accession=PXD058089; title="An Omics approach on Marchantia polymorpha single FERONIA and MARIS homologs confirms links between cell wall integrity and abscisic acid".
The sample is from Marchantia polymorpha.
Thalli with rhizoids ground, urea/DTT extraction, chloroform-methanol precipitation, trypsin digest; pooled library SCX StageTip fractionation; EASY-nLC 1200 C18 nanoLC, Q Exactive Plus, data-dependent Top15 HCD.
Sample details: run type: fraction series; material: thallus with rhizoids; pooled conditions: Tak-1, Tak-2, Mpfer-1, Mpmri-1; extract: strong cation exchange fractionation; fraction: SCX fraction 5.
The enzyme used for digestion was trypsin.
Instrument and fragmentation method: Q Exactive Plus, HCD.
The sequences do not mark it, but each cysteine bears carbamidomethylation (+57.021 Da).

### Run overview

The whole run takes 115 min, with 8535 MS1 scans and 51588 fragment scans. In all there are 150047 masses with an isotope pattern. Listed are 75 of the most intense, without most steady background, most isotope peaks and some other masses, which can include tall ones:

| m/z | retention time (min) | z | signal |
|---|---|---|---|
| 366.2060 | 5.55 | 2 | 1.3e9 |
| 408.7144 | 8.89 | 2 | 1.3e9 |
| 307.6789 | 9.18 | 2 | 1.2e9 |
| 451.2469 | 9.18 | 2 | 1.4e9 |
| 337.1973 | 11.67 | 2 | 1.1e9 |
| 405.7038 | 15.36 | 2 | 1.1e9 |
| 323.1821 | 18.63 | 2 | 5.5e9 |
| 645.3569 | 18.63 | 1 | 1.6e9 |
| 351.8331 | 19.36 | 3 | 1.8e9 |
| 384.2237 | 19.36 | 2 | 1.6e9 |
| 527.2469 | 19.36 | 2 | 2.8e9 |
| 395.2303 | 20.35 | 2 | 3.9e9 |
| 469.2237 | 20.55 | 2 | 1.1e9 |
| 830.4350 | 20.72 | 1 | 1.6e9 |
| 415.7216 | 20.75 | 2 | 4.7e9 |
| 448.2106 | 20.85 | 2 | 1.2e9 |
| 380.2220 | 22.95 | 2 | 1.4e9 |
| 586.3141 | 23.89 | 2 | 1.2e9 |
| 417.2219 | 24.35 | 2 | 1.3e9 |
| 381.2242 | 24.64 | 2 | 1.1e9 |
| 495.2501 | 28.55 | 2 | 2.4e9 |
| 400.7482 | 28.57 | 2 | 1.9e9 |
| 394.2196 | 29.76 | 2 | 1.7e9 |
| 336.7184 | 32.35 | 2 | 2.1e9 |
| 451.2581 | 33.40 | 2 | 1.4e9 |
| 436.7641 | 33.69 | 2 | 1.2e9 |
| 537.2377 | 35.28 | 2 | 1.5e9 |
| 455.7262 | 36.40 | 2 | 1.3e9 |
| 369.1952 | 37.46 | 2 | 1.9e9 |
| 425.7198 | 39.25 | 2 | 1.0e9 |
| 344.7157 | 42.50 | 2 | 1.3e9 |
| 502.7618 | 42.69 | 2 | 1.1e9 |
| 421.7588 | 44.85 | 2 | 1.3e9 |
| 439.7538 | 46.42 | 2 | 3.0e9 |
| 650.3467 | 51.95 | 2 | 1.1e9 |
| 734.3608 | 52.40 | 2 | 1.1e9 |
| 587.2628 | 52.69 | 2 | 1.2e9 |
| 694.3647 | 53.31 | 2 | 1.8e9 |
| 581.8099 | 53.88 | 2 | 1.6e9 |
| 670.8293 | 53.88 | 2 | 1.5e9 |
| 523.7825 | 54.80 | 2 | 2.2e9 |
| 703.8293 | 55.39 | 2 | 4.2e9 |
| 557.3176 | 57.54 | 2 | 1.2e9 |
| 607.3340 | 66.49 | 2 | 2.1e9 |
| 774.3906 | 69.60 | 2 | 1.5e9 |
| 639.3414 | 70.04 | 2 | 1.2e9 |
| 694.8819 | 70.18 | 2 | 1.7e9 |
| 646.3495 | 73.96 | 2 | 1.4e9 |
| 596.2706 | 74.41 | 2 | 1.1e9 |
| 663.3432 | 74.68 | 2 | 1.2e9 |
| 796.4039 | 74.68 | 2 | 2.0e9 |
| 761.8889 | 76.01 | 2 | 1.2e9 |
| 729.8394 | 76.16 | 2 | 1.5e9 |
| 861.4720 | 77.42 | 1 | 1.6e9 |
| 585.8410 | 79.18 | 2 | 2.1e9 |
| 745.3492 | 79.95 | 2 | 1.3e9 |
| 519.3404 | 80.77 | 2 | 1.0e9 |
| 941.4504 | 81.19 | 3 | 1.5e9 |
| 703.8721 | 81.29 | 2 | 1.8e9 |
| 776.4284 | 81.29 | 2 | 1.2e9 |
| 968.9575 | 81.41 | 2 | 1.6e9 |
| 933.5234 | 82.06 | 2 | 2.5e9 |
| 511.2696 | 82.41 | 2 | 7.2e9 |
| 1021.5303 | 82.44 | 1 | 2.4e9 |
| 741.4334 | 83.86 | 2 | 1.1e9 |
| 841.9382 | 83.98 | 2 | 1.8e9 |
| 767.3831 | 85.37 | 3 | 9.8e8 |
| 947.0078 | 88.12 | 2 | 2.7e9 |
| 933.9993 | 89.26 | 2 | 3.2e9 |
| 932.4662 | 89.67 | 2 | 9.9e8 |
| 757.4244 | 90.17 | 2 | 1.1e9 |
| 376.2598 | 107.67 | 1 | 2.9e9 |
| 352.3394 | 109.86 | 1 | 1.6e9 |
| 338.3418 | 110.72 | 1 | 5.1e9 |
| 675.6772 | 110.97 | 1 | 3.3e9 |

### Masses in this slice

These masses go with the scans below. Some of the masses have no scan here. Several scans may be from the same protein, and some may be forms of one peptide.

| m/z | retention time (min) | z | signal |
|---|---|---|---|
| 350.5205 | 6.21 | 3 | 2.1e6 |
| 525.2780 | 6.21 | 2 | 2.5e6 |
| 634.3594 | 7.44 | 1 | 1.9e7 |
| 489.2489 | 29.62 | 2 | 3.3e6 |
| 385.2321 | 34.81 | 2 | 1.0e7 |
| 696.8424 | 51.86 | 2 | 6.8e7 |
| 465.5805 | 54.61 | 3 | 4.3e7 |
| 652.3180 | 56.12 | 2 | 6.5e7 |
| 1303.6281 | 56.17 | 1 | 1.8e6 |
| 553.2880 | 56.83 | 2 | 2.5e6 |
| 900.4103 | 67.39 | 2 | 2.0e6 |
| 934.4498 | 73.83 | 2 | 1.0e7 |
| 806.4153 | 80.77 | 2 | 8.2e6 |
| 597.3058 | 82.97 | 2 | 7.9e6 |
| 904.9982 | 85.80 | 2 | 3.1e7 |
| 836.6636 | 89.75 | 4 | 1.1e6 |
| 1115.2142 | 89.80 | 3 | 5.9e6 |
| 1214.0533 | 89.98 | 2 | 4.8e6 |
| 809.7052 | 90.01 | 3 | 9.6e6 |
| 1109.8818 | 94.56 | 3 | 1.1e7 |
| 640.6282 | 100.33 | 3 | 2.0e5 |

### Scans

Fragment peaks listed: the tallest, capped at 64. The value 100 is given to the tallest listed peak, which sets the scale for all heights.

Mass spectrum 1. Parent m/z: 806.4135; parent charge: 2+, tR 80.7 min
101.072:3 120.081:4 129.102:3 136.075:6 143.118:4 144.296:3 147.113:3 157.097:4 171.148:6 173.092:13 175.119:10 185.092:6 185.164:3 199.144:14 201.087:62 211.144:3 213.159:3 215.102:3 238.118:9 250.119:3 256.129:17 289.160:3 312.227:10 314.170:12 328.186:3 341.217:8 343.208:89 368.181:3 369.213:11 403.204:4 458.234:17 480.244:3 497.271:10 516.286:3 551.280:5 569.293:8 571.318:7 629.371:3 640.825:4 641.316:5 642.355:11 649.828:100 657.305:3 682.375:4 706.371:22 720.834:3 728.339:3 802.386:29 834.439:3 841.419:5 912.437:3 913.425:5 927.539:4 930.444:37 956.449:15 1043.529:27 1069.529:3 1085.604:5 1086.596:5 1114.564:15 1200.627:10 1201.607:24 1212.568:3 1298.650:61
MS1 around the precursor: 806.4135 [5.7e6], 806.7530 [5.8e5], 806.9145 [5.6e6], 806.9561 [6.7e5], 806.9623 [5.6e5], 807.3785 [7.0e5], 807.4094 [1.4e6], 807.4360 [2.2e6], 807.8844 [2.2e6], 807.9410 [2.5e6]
Peptide: AELPSALQCAIDPAR
Posterior probability: 0.99
Annotation: Q immonium 101.072; internal PS-CO 157.097; a2 173.092; y1 175.119; internal PS 185.092; b2 201.087; internal LP 211.144; internal PSA-H2O 238.118; internal PSA 256.129; b3 314.170; y3 343.208; internal LPSA 369.213; y4 458.234; b5-H2O 480.244; internal PSALQ 497.271; b6-H2O 551.280; b6 569.293; y5 571.318; y12-H2O++ 640.825; y12-NH3++ 641.316; y6 642.355; y12++ 649.828; internal PSALQC 657.305; b7 682.375; y13++ 706.371; y7 802.386; y8-H2O 912.437; y8-NH3 913.425; y8 930.444; y9 1043.529; y10 1114.564; y11 1201.607; y12 1298.650

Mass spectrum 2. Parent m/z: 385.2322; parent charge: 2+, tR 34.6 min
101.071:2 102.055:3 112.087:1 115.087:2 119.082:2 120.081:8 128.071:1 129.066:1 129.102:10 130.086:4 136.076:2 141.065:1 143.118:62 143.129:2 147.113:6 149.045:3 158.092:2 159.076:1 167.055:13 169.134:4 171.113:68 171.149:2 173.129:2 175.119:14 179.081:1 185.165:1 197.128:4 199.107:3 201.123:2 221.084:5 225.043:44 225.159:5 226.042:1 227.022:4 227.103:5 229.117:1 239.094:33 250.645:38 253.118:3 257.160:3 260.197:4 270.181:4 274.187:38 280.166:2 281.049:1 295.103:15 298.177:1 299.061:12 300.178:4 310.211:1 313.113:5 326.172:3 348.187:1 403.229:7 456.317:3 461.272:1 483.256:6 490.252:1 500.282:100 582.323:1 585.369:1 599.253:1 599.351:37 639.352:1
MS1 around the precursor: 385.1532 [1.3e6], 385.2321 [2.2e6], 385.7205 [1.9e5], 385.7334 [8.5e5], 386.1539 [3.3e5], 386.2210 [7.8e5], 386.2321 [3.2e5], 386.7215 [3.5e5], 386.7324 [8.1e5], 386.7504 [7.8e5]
Peptide: AVVPEVR
Posterior probability: 0.75
Annotation: E immonium 102.055; R-NH3 immonium 112.087; a2 143.118; y1-NH3 158.092; internal VP-CO 169.134; b2 171.113; y1 175.119; internal VP 197.128; internal PE-CO 199.107; internal EV-CO 201.123; internal PE 227.103; internal EV 229.117; y4++ 250.645; y2-NH3 257.160; b3 270.181; y2 274.187; y5++ 300.178; internal VPE 326.172; y3 403.229; y4-NH3 483.256; y4 500.282; y5-NH3 582.323; y5 599.351

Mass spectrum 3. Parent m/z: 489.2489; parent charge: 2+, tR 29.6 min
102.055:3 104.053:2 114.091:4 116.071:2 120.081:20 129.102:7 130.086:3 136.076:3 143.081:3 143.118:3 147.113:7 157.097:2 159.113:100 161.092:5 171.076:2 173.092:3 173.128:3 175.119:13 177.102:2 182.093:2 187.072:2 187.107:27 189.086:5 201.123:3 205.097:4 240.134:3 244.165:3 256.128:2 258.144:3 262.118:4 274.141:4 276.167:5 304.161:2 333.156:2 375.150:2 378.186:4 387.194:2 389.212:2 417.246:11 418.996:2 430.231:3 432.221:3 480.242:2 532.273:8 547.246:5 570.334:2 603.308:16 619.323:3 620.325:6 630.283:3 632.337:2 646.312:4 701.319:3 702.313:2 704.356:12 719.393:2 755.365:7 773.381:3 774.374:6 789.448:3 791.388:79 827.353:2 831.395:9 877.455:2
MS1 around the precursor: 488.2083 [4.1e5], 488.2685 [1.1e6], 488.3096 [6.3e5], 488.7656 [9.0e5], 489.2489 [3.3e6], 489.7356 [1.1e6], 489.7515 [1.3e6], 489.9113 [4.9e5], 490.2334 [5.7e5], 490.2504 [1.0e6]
Peptide: SVSTADIER
Posterior probability: 0.99
Annotation: E immonium 102.055; a2 159.113; internal ST-CO 161.092; internal ST-H2O 171.076; internal TA 173.092; y1 175.119; internal AD 187.072; b2 187.107; internal ST 189.086; b3-H2O 256.128; b3 274.141; y2 304.161; internal STAD 375.150; y7-H2O++ 387.194; y3 417.246; p-H2O++ 480.242; y4 532.273; y5 603.308; y6 704.356; y7-H2O 773.381; y7 791.388
Probable co-eluting peptide: FGGAVDDAAR, charge 2, m/z 489.74; its peaks: b2 205.097; b3 262.118; b4 333.156; b5 432.221; b6 547.246; y6 646.312; y8 774.374; y9 831.395

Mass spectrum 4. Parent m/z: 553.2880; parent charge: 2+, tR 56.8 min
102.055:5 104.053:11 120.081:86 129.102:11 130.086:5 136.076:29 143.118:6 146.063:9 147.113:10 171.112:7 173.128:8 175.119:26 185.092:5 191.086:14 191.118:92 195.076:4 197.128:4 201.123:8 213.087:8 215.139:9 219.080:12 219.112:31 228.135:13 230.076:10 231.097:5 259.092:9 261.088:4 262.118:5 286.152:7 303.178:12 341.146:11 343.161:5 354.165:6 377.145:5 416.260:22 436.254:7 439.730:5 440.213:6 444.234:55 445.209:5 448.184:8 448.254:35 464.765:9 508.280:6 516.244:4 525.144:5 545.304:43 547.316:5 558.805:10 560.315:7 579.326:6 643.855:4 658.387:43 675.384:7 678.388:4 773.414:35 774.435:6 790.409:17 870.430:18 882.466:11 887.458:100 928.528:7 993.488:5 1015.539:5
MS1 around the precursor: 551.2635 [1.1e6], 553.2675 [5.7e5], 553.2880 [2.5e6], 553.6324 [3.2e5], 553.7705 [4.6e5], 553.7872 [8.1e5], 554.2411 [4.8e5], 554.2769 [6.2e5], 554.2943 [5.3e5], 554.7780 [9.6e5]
Peptide: AFNDLEIQR
Posterior probability: 0.99
Annotation: E immonium 102.055; F immonium 120.081; y1 175.119; a2 191.118; b2 219.112; internal ND 230.076; internal FN 262.118; y2-NH3 286.152; y2 303.178; internal NDL 343.161; internal FND 377.145; y3 416.260; y7++ 444.234; b4 448.184; y4 545.304; y5 658.387; y6 773.414; y7-NH3 870.430; y7 887.458

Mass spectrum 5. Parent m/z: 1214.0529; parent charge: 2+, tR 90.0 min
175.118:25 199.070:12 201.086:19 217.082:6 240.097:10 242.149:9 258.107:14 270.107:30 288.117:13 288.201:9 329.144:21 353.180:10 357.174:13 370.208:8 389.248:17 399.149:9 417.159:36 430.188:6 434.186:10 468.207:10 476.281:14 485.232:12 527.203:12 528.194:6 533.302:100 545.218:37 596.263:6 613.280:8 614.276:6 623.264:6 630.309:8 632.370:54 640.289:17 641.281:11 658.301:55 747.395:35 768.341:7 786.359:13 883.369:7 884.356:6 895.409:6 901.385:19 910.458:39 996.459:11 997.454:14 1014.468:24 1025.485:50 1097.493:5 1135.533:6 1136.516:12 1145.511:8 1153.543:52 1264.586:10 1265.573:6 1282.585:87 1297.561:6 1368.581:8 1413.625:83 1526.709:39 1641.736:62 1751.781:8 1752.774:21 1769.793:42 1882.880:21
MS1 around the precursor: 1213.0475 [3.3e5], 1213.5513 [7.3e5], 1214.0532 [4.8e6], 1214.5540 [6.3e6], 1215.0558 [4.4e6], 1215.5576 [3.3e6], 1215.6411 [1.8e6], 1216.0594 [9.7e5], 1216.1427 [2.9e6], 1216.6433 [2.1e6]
Peptide: DTAEQLQDLMEQDYDVGSTIR
Posterior probability: 0.99
Annotation: y1 175.118; b2-H2O 199.070; internal AE 201.086; b2 217.082; internal EQ-H2O 240.097; internal QL 242.149; internal EQ 258.107; b3-H2O 270.107; b3 288.117; y2 288.201; internal AEQ 329.144; internal LQD 357.174; internal QLQ 370.208; y3 389.248; b4-H2O 399.149; b4 417.159; internal TAEQ 430.188; y4 476.281; internal QLQD 485.232; b5-H2O 527.203; b5-NH3 528.194; y5 533.302; b5 545.218; a6 630.309; y6 632.370; b6-H2O 640.289; b6-NH3 641.281; b6 658.301; y7 747.395; b7-H2O 768.341; b7 786.359; b8-H2O 883.369; b8-NH3 884.356; b8 901.385; y8 910.458; b9-H2O 996.459; b9-H2O isotope 997.454; b9 1014.468; y9 1025.485; y19-NH3++ 1097.493; y10-H2O 1135.533; y10-NH3 1136.516; b10 1145.511; y10 1153.543; y11-H2O 1264.586; y11 1282.585; y12 1413.625; y13 1526.709; y14 1641.736; y15-H2O 1751.781; y15-NH3 1752.774; y15 1769.793; y16 1882.880

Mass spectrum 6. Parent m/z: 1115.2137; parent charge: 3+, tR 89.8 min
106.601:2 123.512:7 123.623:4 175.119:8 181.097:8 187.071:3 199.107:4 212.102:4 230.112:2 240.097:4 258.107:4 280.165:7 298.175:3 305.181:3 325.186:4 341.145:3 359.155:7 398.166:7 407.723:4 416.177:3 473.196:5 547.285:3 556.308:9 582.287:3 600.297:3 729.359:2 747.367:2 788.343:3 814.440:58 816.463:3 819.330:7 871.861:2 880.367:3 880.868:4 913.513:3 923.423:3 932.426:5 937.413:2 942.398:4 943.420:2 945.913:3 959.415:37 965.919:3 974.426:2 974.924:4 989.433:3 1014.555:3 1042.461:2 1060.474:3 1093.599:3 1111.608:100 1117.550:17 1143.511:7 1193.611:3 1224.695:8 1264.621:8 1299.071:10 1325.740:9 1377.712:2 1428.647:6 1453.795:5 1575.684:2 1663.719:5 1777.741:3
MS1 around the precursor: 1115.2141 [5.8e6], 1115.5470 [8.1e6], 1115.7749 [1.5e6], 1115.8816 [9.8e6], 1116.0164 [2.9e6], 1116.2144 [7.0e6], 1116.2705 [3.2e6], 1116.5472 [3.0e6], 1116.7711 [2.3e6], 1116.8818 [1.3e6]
Peptide: (+42.01)-TNTGGSENRPPFQM(+15.99)SDLGATLPTVPGLSAVDR
Posterior probability: 0.99
Annotation: y1 175.119; internal PT-H2O 181.097; internal PT 199.107; a2 230.112; b2-H2O 240.097; b2 258.107; internal PTV-H2O 280.165; internal PTV 298.175; b3-H2O 341.145; b3 359.155; b4-H2O 398.166; y8++ 407.723; b4 416.177; b5 473.196; y5 547.285; y11++ 556.308; b14++ 788.343; y8 814.440; b16-H2O++ 880.367; b16-NH3++ 880.868; y9 913.513; b9-NH3 942.398; b17++ 945.913; b9 959.415; b18-NH3++ 965.919; b18++ 974.426; b18++ isotope 974.924; y10 1014.555; b20++ 1060.474; y11-H2O 1093.599; y11 1111.608; y12 1224.695; y13 1325.740; b13 1428.647; y15 1453.795; b14 1575.684; b16 1777.741

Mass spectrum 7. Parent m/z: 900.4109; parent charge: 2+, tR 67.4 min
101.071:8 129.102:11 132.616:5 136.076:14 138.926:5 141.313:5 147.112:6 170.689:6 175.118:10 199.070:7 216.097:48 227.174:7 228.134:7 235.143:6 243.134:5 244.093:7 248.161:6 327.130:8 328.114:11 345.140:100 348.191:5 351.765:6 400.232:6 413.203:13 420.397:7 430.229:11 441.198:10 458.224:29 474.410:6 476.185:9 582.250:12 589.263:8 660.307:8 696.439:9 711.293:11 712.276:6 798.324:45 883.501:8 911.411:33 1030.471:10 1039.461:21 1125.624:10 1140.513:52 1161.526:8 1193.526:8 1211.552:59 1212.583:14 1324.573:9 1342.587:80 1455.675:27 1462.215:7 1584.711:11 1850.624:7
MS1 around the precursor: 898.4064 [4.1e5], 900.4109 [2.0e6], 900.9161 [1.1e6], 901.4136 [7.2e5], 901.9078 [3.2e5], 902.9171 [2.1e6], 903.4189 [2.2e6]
Peptide: TNEIMATQISERDEY
Posterior probability: 0.99
Annotation: Q immonium 101.071; Y immonium 136.076; b2-NH3 199.070; b2 216.097; internal EI 243.134; internal NE 244.093; b3-H2O 327.130; b3-NH3 328.114; b3 345.140; a4 430.229; b4-NH3 441.198; b4 458.224; y4 582.250; b5 589.263; b6 660.307; y5 711.293; y6 798.324; y7 911.411; y8 1039.461; y9 1140.513; y10 1211.552; y11-H2O 1324.573; y11 1342.587; y12 1455.675; y13 1584.711

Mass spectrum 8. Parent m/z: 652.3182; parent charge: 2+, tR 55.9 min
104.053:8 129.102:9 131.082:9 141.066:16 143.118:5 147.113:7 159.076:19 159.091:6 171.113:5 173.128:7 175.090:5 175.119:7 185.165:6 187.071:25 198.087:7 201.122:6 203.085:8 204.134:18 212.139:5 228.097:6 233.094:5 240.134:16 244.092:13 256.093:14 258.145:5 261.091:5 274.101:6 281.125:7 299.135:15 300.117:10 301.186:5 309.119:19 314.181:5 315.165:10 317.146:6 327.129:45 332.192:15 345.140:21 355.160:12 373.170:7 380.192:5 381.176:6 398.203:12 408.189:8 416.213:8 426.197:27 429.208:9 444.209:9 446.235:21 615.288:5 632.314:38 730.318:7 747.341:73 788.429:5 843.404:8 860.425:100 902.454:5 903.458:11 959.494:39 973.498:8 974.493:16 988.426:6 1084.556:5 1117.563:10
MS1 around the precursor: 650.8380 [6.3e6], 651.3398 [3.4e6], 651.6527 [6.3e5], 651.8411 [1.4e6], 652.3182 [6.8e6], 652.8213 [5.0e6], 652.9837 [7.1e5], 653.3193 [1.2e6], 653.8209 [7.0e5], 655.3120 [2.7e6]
Peptide: ADGTVIDWNQGK
Posterior probability: 0.99
Annotation: y1-H2O 129.102; y1 147.113; a2 159.076; W immonium 159.091; internal TV-CO 173.128; b2 187.071; internal TV 201.122; y2 204.134; internal GTV-H2O 240.134; b3 244.092; internal DGT-H2O 256.093; internal GTV 258.145; internal DGT 274.101; y3-H2O 314.181; y3-NH3 315.165; a4 317.146; b4-H2O 327.129; y3 332.192; b4 345.140; internal DGTV 373.170; a5 416.213; b5-H2O 426.197; y4-NH3 429.208; b5 444.209; y4 446.235; y5-NH3 615.288; y5 632.314; y6-NH3 730.318; y6 747.341; y7-NH3 843.404; y7 860.425; y8 959.494; y10 1117.563

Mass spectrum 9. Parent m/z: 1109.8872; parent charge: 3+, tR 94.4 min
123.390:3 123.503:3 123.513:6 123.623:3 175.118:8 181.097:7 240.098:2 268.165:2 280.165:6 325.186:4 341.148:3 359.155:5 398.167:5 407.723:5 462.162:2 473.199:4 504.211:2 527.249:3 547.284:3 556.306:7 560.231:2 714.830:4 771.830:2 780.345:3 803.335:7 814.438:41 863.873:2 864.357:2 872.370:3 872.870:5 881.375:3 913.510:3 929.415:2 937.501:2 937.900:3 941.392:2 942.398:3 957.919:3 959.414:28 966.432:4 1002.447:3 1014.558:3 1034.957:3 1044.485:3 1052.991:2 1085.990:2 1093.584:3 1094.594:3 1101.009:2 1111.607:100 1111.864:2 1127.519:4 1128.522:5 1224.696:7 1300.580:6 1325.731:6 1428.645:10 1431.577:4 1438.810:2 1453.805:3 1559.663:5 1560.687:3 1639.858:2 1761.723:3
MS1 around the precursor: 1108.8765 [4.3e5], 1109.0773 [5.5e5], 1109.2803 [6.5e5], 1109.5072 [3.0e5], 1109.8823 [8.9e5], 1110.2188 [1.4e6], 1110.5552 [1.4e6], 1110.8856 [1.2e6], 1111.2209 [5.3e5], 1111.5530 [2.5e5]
Against scan 6, this peptide measures about 15.98 Da lighter. The peaks in common include scan 6's y8++, y9, y10, y11, y11++, y12, y13 and y15. Moved by the same mass, divided by the ion's charge: scan 6's b14++ to 780.345, b18++ to 966.432.
Peptide: (+42.01)-TNTGGSENRPPFQMSDLGATLPTVPGLSAVDR
Posterior probability: 0.90
Annotation: y1 175.118; b2-H2O 240.098; internal PGL 268.165; b3-H2O 341.148; b3 359.155; b4-H2O 398.167; y8++ 407.723; internal QMSD 462.162; b5 473.199; y5 547.284; y11++ 556.306; b6 560.231; b13++ 714.830; b14-NH3++ 771.830; b14++ 780.345; y8 814.438; b16-H2O++ 872.370; b16-NH3++ 872.870; b16++ 881.375; y9 913.510; b17-NH3++ 929.415; b9-H2O 941.392; b9-NH3 942.398; b18-NH3++ 957.919; b9 959.414; b18++ 966.432; y10 1014.558; y11-H2O 1093.584; y11-NH3 1094.594; y11 1111.607; y12 1224.696; b12 1300.580; y13 1325.731; b13 1428.645; y15 1453.805; b14 1559.663; b16 1761.723

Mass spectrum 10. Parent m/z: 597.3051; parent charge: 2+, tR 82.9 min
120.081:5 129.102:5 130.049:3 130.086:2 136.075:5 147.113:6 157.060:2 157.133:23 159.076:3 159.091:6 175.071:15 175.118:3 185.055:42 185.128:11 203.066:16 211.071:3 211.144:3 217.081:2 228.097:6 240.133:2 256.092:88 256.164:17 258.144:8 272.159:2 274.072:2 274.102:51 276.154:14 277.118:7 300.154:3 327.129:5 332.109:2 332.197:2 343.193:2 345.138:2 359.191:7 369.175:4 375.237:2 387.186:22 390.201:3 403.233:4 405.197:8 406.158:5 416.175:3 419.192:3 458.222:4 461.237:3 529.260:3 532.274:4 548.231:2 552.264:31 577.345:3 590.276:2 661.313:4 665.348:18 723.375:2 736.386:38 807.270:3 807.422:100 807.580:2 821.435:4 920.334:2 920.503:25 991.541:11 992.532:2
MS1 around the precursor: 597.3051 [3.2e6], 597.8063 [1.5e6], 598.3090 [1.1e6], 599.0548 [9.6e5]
Peptide: DSAIAAIFEEK
Posterior probability: 0.99
Annotation: F immonium 120.081; y1-H2O 129.102; y1-NH3 130.086; y1 147.113; internal AI-CO 157.133; internal SA 159.076; a2 175.071; b2-H2O 185.055; internal AI 185.128; b2 203.066; b3-H2O 256.092; internal AIA 256.164; y2-H2O 258.144; internal SAI 272.159; b3 274.102; y2 276.154; internal FE 277.118; internal AIF 332.197; internal SAIA 343.193; a4 359.191; b4-H2O 369.175; b4 387.186; internal IFE 390.201; internal AAIF 403.233; y3 405.197; internal FEE 406.158; b5 458.222; internal AIFE 461.237; b6 529.260; y4 552.264; y5 665.348; y6 736.386; y7 807.422; y8 920.503; y9 991.541

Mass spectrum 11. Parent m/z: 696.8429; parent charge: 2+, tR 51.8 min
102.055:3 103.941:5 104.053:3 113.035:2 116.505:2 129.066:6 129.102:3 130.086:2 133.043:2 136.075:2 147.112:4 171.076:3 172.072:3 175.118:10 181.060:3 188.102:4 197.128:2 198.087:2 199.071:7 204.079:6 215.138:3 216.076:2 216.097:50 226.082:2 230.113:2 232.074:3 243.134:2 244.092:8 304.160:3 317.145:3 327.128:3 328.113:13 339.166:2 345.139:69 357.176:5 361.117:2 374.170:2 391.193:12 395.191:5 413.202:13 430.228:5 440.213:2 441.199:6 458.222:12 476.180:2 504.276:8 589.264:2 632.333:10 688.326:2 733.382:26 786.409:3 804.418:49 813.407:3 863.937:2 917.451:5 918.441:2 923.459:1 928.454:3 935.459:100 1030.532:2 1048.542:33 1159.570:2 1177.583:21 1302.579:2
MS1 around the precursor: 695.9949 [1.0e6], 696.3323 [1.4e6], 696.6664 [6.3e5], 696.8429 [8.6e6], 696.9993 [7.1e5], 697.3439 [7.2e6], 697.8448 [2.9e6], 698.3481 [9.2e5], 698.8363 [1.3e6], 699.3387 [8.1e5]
Relative to scan 7, this peptide measures about 407.14 Da lighter. Recurring here: that scan's b2, b3, b4 and b5. Moved by the same mass: that scan's y4 to 175.118 (y1 here), y5 to 304.160 (y2 here), y6 to 391.193 (y3 here), y7 to 504.276 (y4 here), y8 to 632.333 (y5 here).
Peptide: TNEIMATQISER
Posterior probability: 0.99
Annotation: E immonium 102.055; M immonium 104.053; y1 175.118; a2 188.102; b2-H2O 198.087; b2-NH3 199.071; internal EI-CO 215.138; b2 216.097; internal NE-H2O 226.082; internal TQ 230.113; internal EI 243.134; internal NE 244.092; y2 304.160; a3 317.145; b3-H2O 327.128; b3-NH3 328.113; internal NEI-H2O 339.166; b3 345.139; internal NEI 357.176; y3-NH3 374.170; y3 391.193; a4 430.228; b4-H2O 440.213; b4-NH3 441.199; b4 458.222; y4 504.276; b5 589.264; y5 632.333; p-NH3++ 688.326; y6 733.382; y7-H2O 786.409; y7 804.418; y8-H2O 917.451; y8 935.459; y9-H2O 1030.532; y9 1048.542; y10-H2O 1159.570; y10 1177.583

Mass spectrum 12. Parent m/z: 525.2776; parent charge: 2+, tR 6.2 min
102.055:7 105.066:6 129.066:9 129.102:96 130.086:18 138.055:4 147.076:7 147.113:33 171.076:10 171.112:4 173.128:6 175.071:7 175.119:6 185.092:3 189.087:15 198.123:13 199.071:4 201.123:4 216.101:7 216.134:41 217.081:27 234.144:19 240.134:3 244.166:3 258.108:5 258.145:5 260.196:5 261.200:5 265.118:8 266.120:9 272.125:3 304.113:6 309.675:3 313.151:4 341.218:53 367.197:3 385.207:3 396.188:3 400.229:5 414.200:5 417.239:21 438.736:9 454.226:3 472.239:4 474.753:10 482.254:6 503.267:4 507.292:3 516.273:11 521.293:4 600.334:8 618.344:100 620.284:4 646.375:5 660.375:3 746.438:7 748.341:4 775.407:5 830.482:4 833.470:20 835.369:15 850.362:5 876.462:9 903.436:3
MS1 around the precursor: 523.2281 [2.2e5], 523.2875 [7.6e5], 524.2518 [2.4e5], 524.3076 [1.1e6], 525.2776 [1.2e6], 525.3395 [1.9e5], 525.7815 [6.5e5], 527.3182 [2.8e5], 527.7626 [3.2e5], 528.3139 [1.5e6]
Peptide: TDSKPSSLSK
Posterior probability: 0.99
Annotation: y1-H2O 129.102; y1-NH3 130.086; internal SS-CO 147.076; y1 147.113; internal SL-CO 173.128; internal SS 175.071; internal PS 185.092; a2 189.087; b2-H2O 199.071; internal SL 201.123; y2-H2O 216.134; b2 217.081; y2 234.144; internal PSS 272.125; b3 304.113; y6++ 309.675; internal PSSL 385.207; b4-H2O 414.200; y8++ 417.239; internal PSSLS 472.239; y9++ 474.753; p-H2O++ 516.273; y5 521.293; y6-H2O 600.334; y6 618.344; y7 746.438; y8 833.470; b9 903.436

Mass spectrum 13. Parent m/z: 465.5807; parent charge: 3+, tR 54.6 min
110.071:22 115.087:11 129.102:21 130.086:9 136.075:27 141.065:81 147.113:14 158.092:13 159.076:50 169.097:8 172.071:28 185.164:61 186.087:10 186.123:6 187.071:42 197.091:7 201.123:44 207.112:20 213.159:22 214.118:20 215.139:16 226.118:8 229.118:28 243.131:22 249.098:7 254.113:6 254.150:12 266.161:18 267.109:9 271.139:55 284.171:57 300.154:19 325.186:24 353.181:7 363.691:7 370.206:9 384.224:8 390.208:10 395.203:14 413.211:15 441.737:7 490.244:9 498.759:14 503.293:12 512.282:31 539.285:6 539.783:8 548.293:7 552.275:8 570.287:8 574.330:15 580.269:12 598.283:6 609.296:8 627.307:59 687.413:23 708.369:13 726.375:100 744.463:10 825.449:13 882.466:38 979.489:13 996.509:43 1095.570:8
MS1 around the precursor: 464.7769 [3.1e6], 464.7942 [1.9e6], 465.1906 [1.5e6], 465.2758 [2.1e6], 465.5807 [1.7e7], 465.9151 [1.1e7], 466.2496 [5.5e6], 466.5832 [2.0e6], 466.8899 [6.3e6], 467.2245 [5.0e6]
Peptide: ADIVNGVVDVEHK
Posterior probability: 0.99
Annotation: H immonium 110.071; y1-H2O 129.102; y1-NH3 130.086; y1 147.113; a2 159.076; internal NG 172.071; internal IV-CO 185.164; internal VN-CO 186.123; b2 187.071; internal DI-CO 201.123; y3++ 207.112; internal IV 213.159; internal VN 214.118; internal DI 229.118; internal EH-H2O 249.098; y2-H2O 266.161; internal EH 267.109; internal VNG 271.139; y2 284.171; b3 300.154; y6++ 363.691; internal VNGV 370.206; internal IVNG 384.224; y3-H2O 395.203; y3 413.211; y8++ 441.737; y9-NH3++ 490.244; y9++ 498.759; y4 512.282; y10-H2O++ 539.285; y10-NH3++ 539.783; y10++ 548.293; b6-H2O 552.275; b6 570.287; y5-H2O 609.296; y5 627.307; y6-H2O 708.369; y6 726.375; y7 825.449; y8 882.466; y9-NH3 979.489; y9 996.509; y10 1095.570

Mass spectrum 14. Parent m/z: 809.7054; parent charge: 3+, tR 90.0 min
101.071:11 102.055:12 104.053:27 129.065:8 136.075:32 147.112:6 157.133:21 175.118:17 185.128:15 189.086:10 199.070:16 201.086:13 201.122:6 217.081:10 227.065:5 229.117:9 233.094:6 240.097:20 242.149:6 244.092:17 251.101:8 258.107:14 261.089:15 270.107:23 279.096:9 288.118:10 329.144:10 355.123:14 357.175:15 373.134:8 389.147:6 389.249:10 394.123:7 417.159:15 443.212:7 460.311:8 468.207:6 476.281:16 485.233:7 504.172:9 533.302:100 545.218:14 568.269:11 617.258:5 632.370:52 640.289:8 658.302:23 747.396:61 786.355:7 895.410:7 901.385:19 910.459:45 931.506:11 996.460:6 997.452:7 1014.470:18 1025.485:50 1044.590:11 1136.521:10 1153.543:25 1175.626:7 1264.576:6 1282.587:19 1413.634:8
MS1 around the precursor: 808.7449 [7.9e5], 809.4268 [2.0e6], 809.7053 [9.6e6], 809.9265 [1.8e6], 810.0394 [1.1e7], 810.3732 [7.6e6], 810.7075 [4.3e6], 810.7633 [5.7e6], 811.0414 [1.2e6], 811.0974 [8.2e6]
The same neutral mass as scan 5, in a different charge state and at about the same time. The peaks in common include that scan's y5, y6, y7, y8, y9, y10, y11 and y12.
Peptide: DTAEQLQDLMEQDYDVGSTIR
Posterior probability: 0.99
Annotation: Q immonium 101.071; E immonium 102.055; M immonium 104.053; Y immonium 136.075; y1 175.118; a2 189.086; b2-H2O 199.070; internal AE 201.086; internal DL-CO 201.122; b2 217.081; internal DL 229.117; internal ME-CO 233.094; internal EQ-H2O 240.097; internal QL 242.149; internal QD 244.092; internal DY-CO 251.101; internal EQ 258.107; internal ME 261.089; b3-H2O 270.107; internal DY 279.096; b3 288.118; internal AEQ 329.144; internal EQD-H2O 355.123; internal LQD 357.175; internal EQD 373.134; internal MEQ 389.147; y3 389.249; internal DYD 394.123; b4 417.159; y4 476.281; internal QLQD 485.233; internal MEQD 504.172; y5 533.302; b5 545.218; y10-H2O++ 568.269; y6 632.370; b6-H2O 640.289; b6 658.302; y7 747.396; b7 786.355; b8 901.385; y8 910.459; b9-H2O 996.460; b9 1014.470; y9 1025.485; y10-NH3 1136.521; y10 1153.543; y11-H2O 1264.576; y11 1282.587; y12 1413.634

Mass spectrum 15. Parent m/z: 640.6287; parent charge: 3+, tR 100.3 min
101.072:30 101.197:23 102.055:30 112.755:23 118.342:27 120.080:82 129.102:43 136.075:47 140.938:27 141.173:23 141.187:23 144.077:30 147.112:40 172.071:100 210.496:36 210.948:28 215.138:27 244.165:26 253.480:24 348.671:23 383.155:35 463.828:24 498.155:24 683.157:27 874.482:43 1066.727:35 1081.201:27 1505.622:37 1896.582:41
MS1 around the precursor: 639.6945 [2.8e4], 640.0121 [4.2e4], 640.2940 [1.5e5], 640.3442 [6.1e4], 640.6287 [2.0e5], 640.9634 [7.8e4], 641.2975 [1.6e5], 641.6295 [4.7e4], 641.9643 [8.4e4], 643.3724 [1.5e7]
Peptide: unidentified

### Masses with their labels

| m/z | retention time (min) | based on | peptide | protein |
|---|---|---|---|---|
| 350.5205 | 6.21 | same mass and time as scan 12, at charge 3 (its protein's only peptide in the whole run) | TDSKPSSLSK | Gamma-tubulin complex component (A0AAF6AN28) (rests on one peptide) |
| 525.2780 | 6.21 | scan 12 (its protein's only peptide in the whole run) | TDSKPSSLSK | Gamma-tubulin complex component (A0AAF6AN28) (rests on one peptide) |
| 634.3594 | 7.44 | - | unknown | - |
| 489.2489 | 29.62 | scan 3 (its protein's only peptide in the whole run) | SVSTADIER | KATNA1 (rests on one peptide) |
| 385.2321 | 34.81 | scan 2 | AVVPEVR (uncertain) | FRIGIDA-like protein (A0AAF6AMD0), if the peptide is right |
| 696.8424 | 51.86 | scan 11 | TNEIMATQISER | Nucleosome assembly protein (A0AAF6BT83) |
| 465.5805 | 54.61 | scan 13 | ADIVNGVVDVEHK | Nucleosome assembly protein (A0AAF6BT83) |
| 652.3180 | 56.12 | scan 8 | ADGTVIDWNQGK | Nucleosome assembly protein (A0AAF6BT83) |
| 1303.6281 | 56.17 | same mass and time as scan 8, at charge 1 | ADGTVIDWNQGK | Nucleosome assembly protein (A0AAF6BT83) |
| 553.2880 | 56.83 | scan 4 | AFNDLEIQR | FRIGIDA-like protein (A0AAF6AMD0) |
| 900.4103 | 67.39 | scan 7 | TNEIMATQISERDEY | Nucleosome assembly protein (A0AAF6BT83) |
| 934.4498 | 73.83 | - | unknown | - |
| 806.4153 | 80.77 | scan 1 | AELPSALQCAIDPAR | FRIGIDA-like protein (A0AAF6AMD0) |
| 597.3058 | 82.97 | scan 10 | DSAIAAIFEEK | FRIGIDA-like protein (A0AAF6AMD0) |
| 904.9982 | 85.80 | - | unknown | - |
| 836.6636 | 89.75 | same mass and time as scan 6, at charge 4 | (+42.01)-TNTGGSENRPPFQM(+15.99)SDLGATLPTVPGLSAVDR | Nucleosome assembly protein (A0AAF6BT83) |
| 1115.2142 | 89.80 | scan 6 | (+42.01)-TNTGGSENRPPFQM(+15.99)SDLGATLPTVPGLSAVDR | Nucleosome assembly protein (A0AAF6BT83) |
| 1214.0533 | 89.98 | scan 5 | DTAEQLQDLMEQDYDVGSTIR | Nucleosome assembly protein (A0AAF6BT83) |
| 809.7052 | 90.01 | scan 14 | DTAEQLQDLMEQDYDVGSTIR | Nucleosome assembly protein (A0AAF6BT83) |
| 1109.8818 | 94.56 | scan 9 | (+42.01)-TNTGGSENRPPFQMSDLGATLPTVPGLSAVDR | Nucleosome assembly protein (A0AAF6BT83) |
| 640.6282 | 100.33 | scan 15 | unknown | - |

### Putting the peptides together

- Scans 1, 4 and 10: 3 peptides of FRIGIDA-like protein (Mp_1g06900, A0AAF6AMD0). These scans cover residues 26-34, 106-116 and 260-274 of its 654 residues. Scan 2 may belong here too.
- Scans 5, 6, 7, 8, 9, 11, 13 and 14: 6 peptides of Nucleosome assembly protein (Mp_6g17990, A0AAF6BT83). These scans cover residues 2-33, 106-118, 161-175, 228-239 and 287-307 of its 400 residues.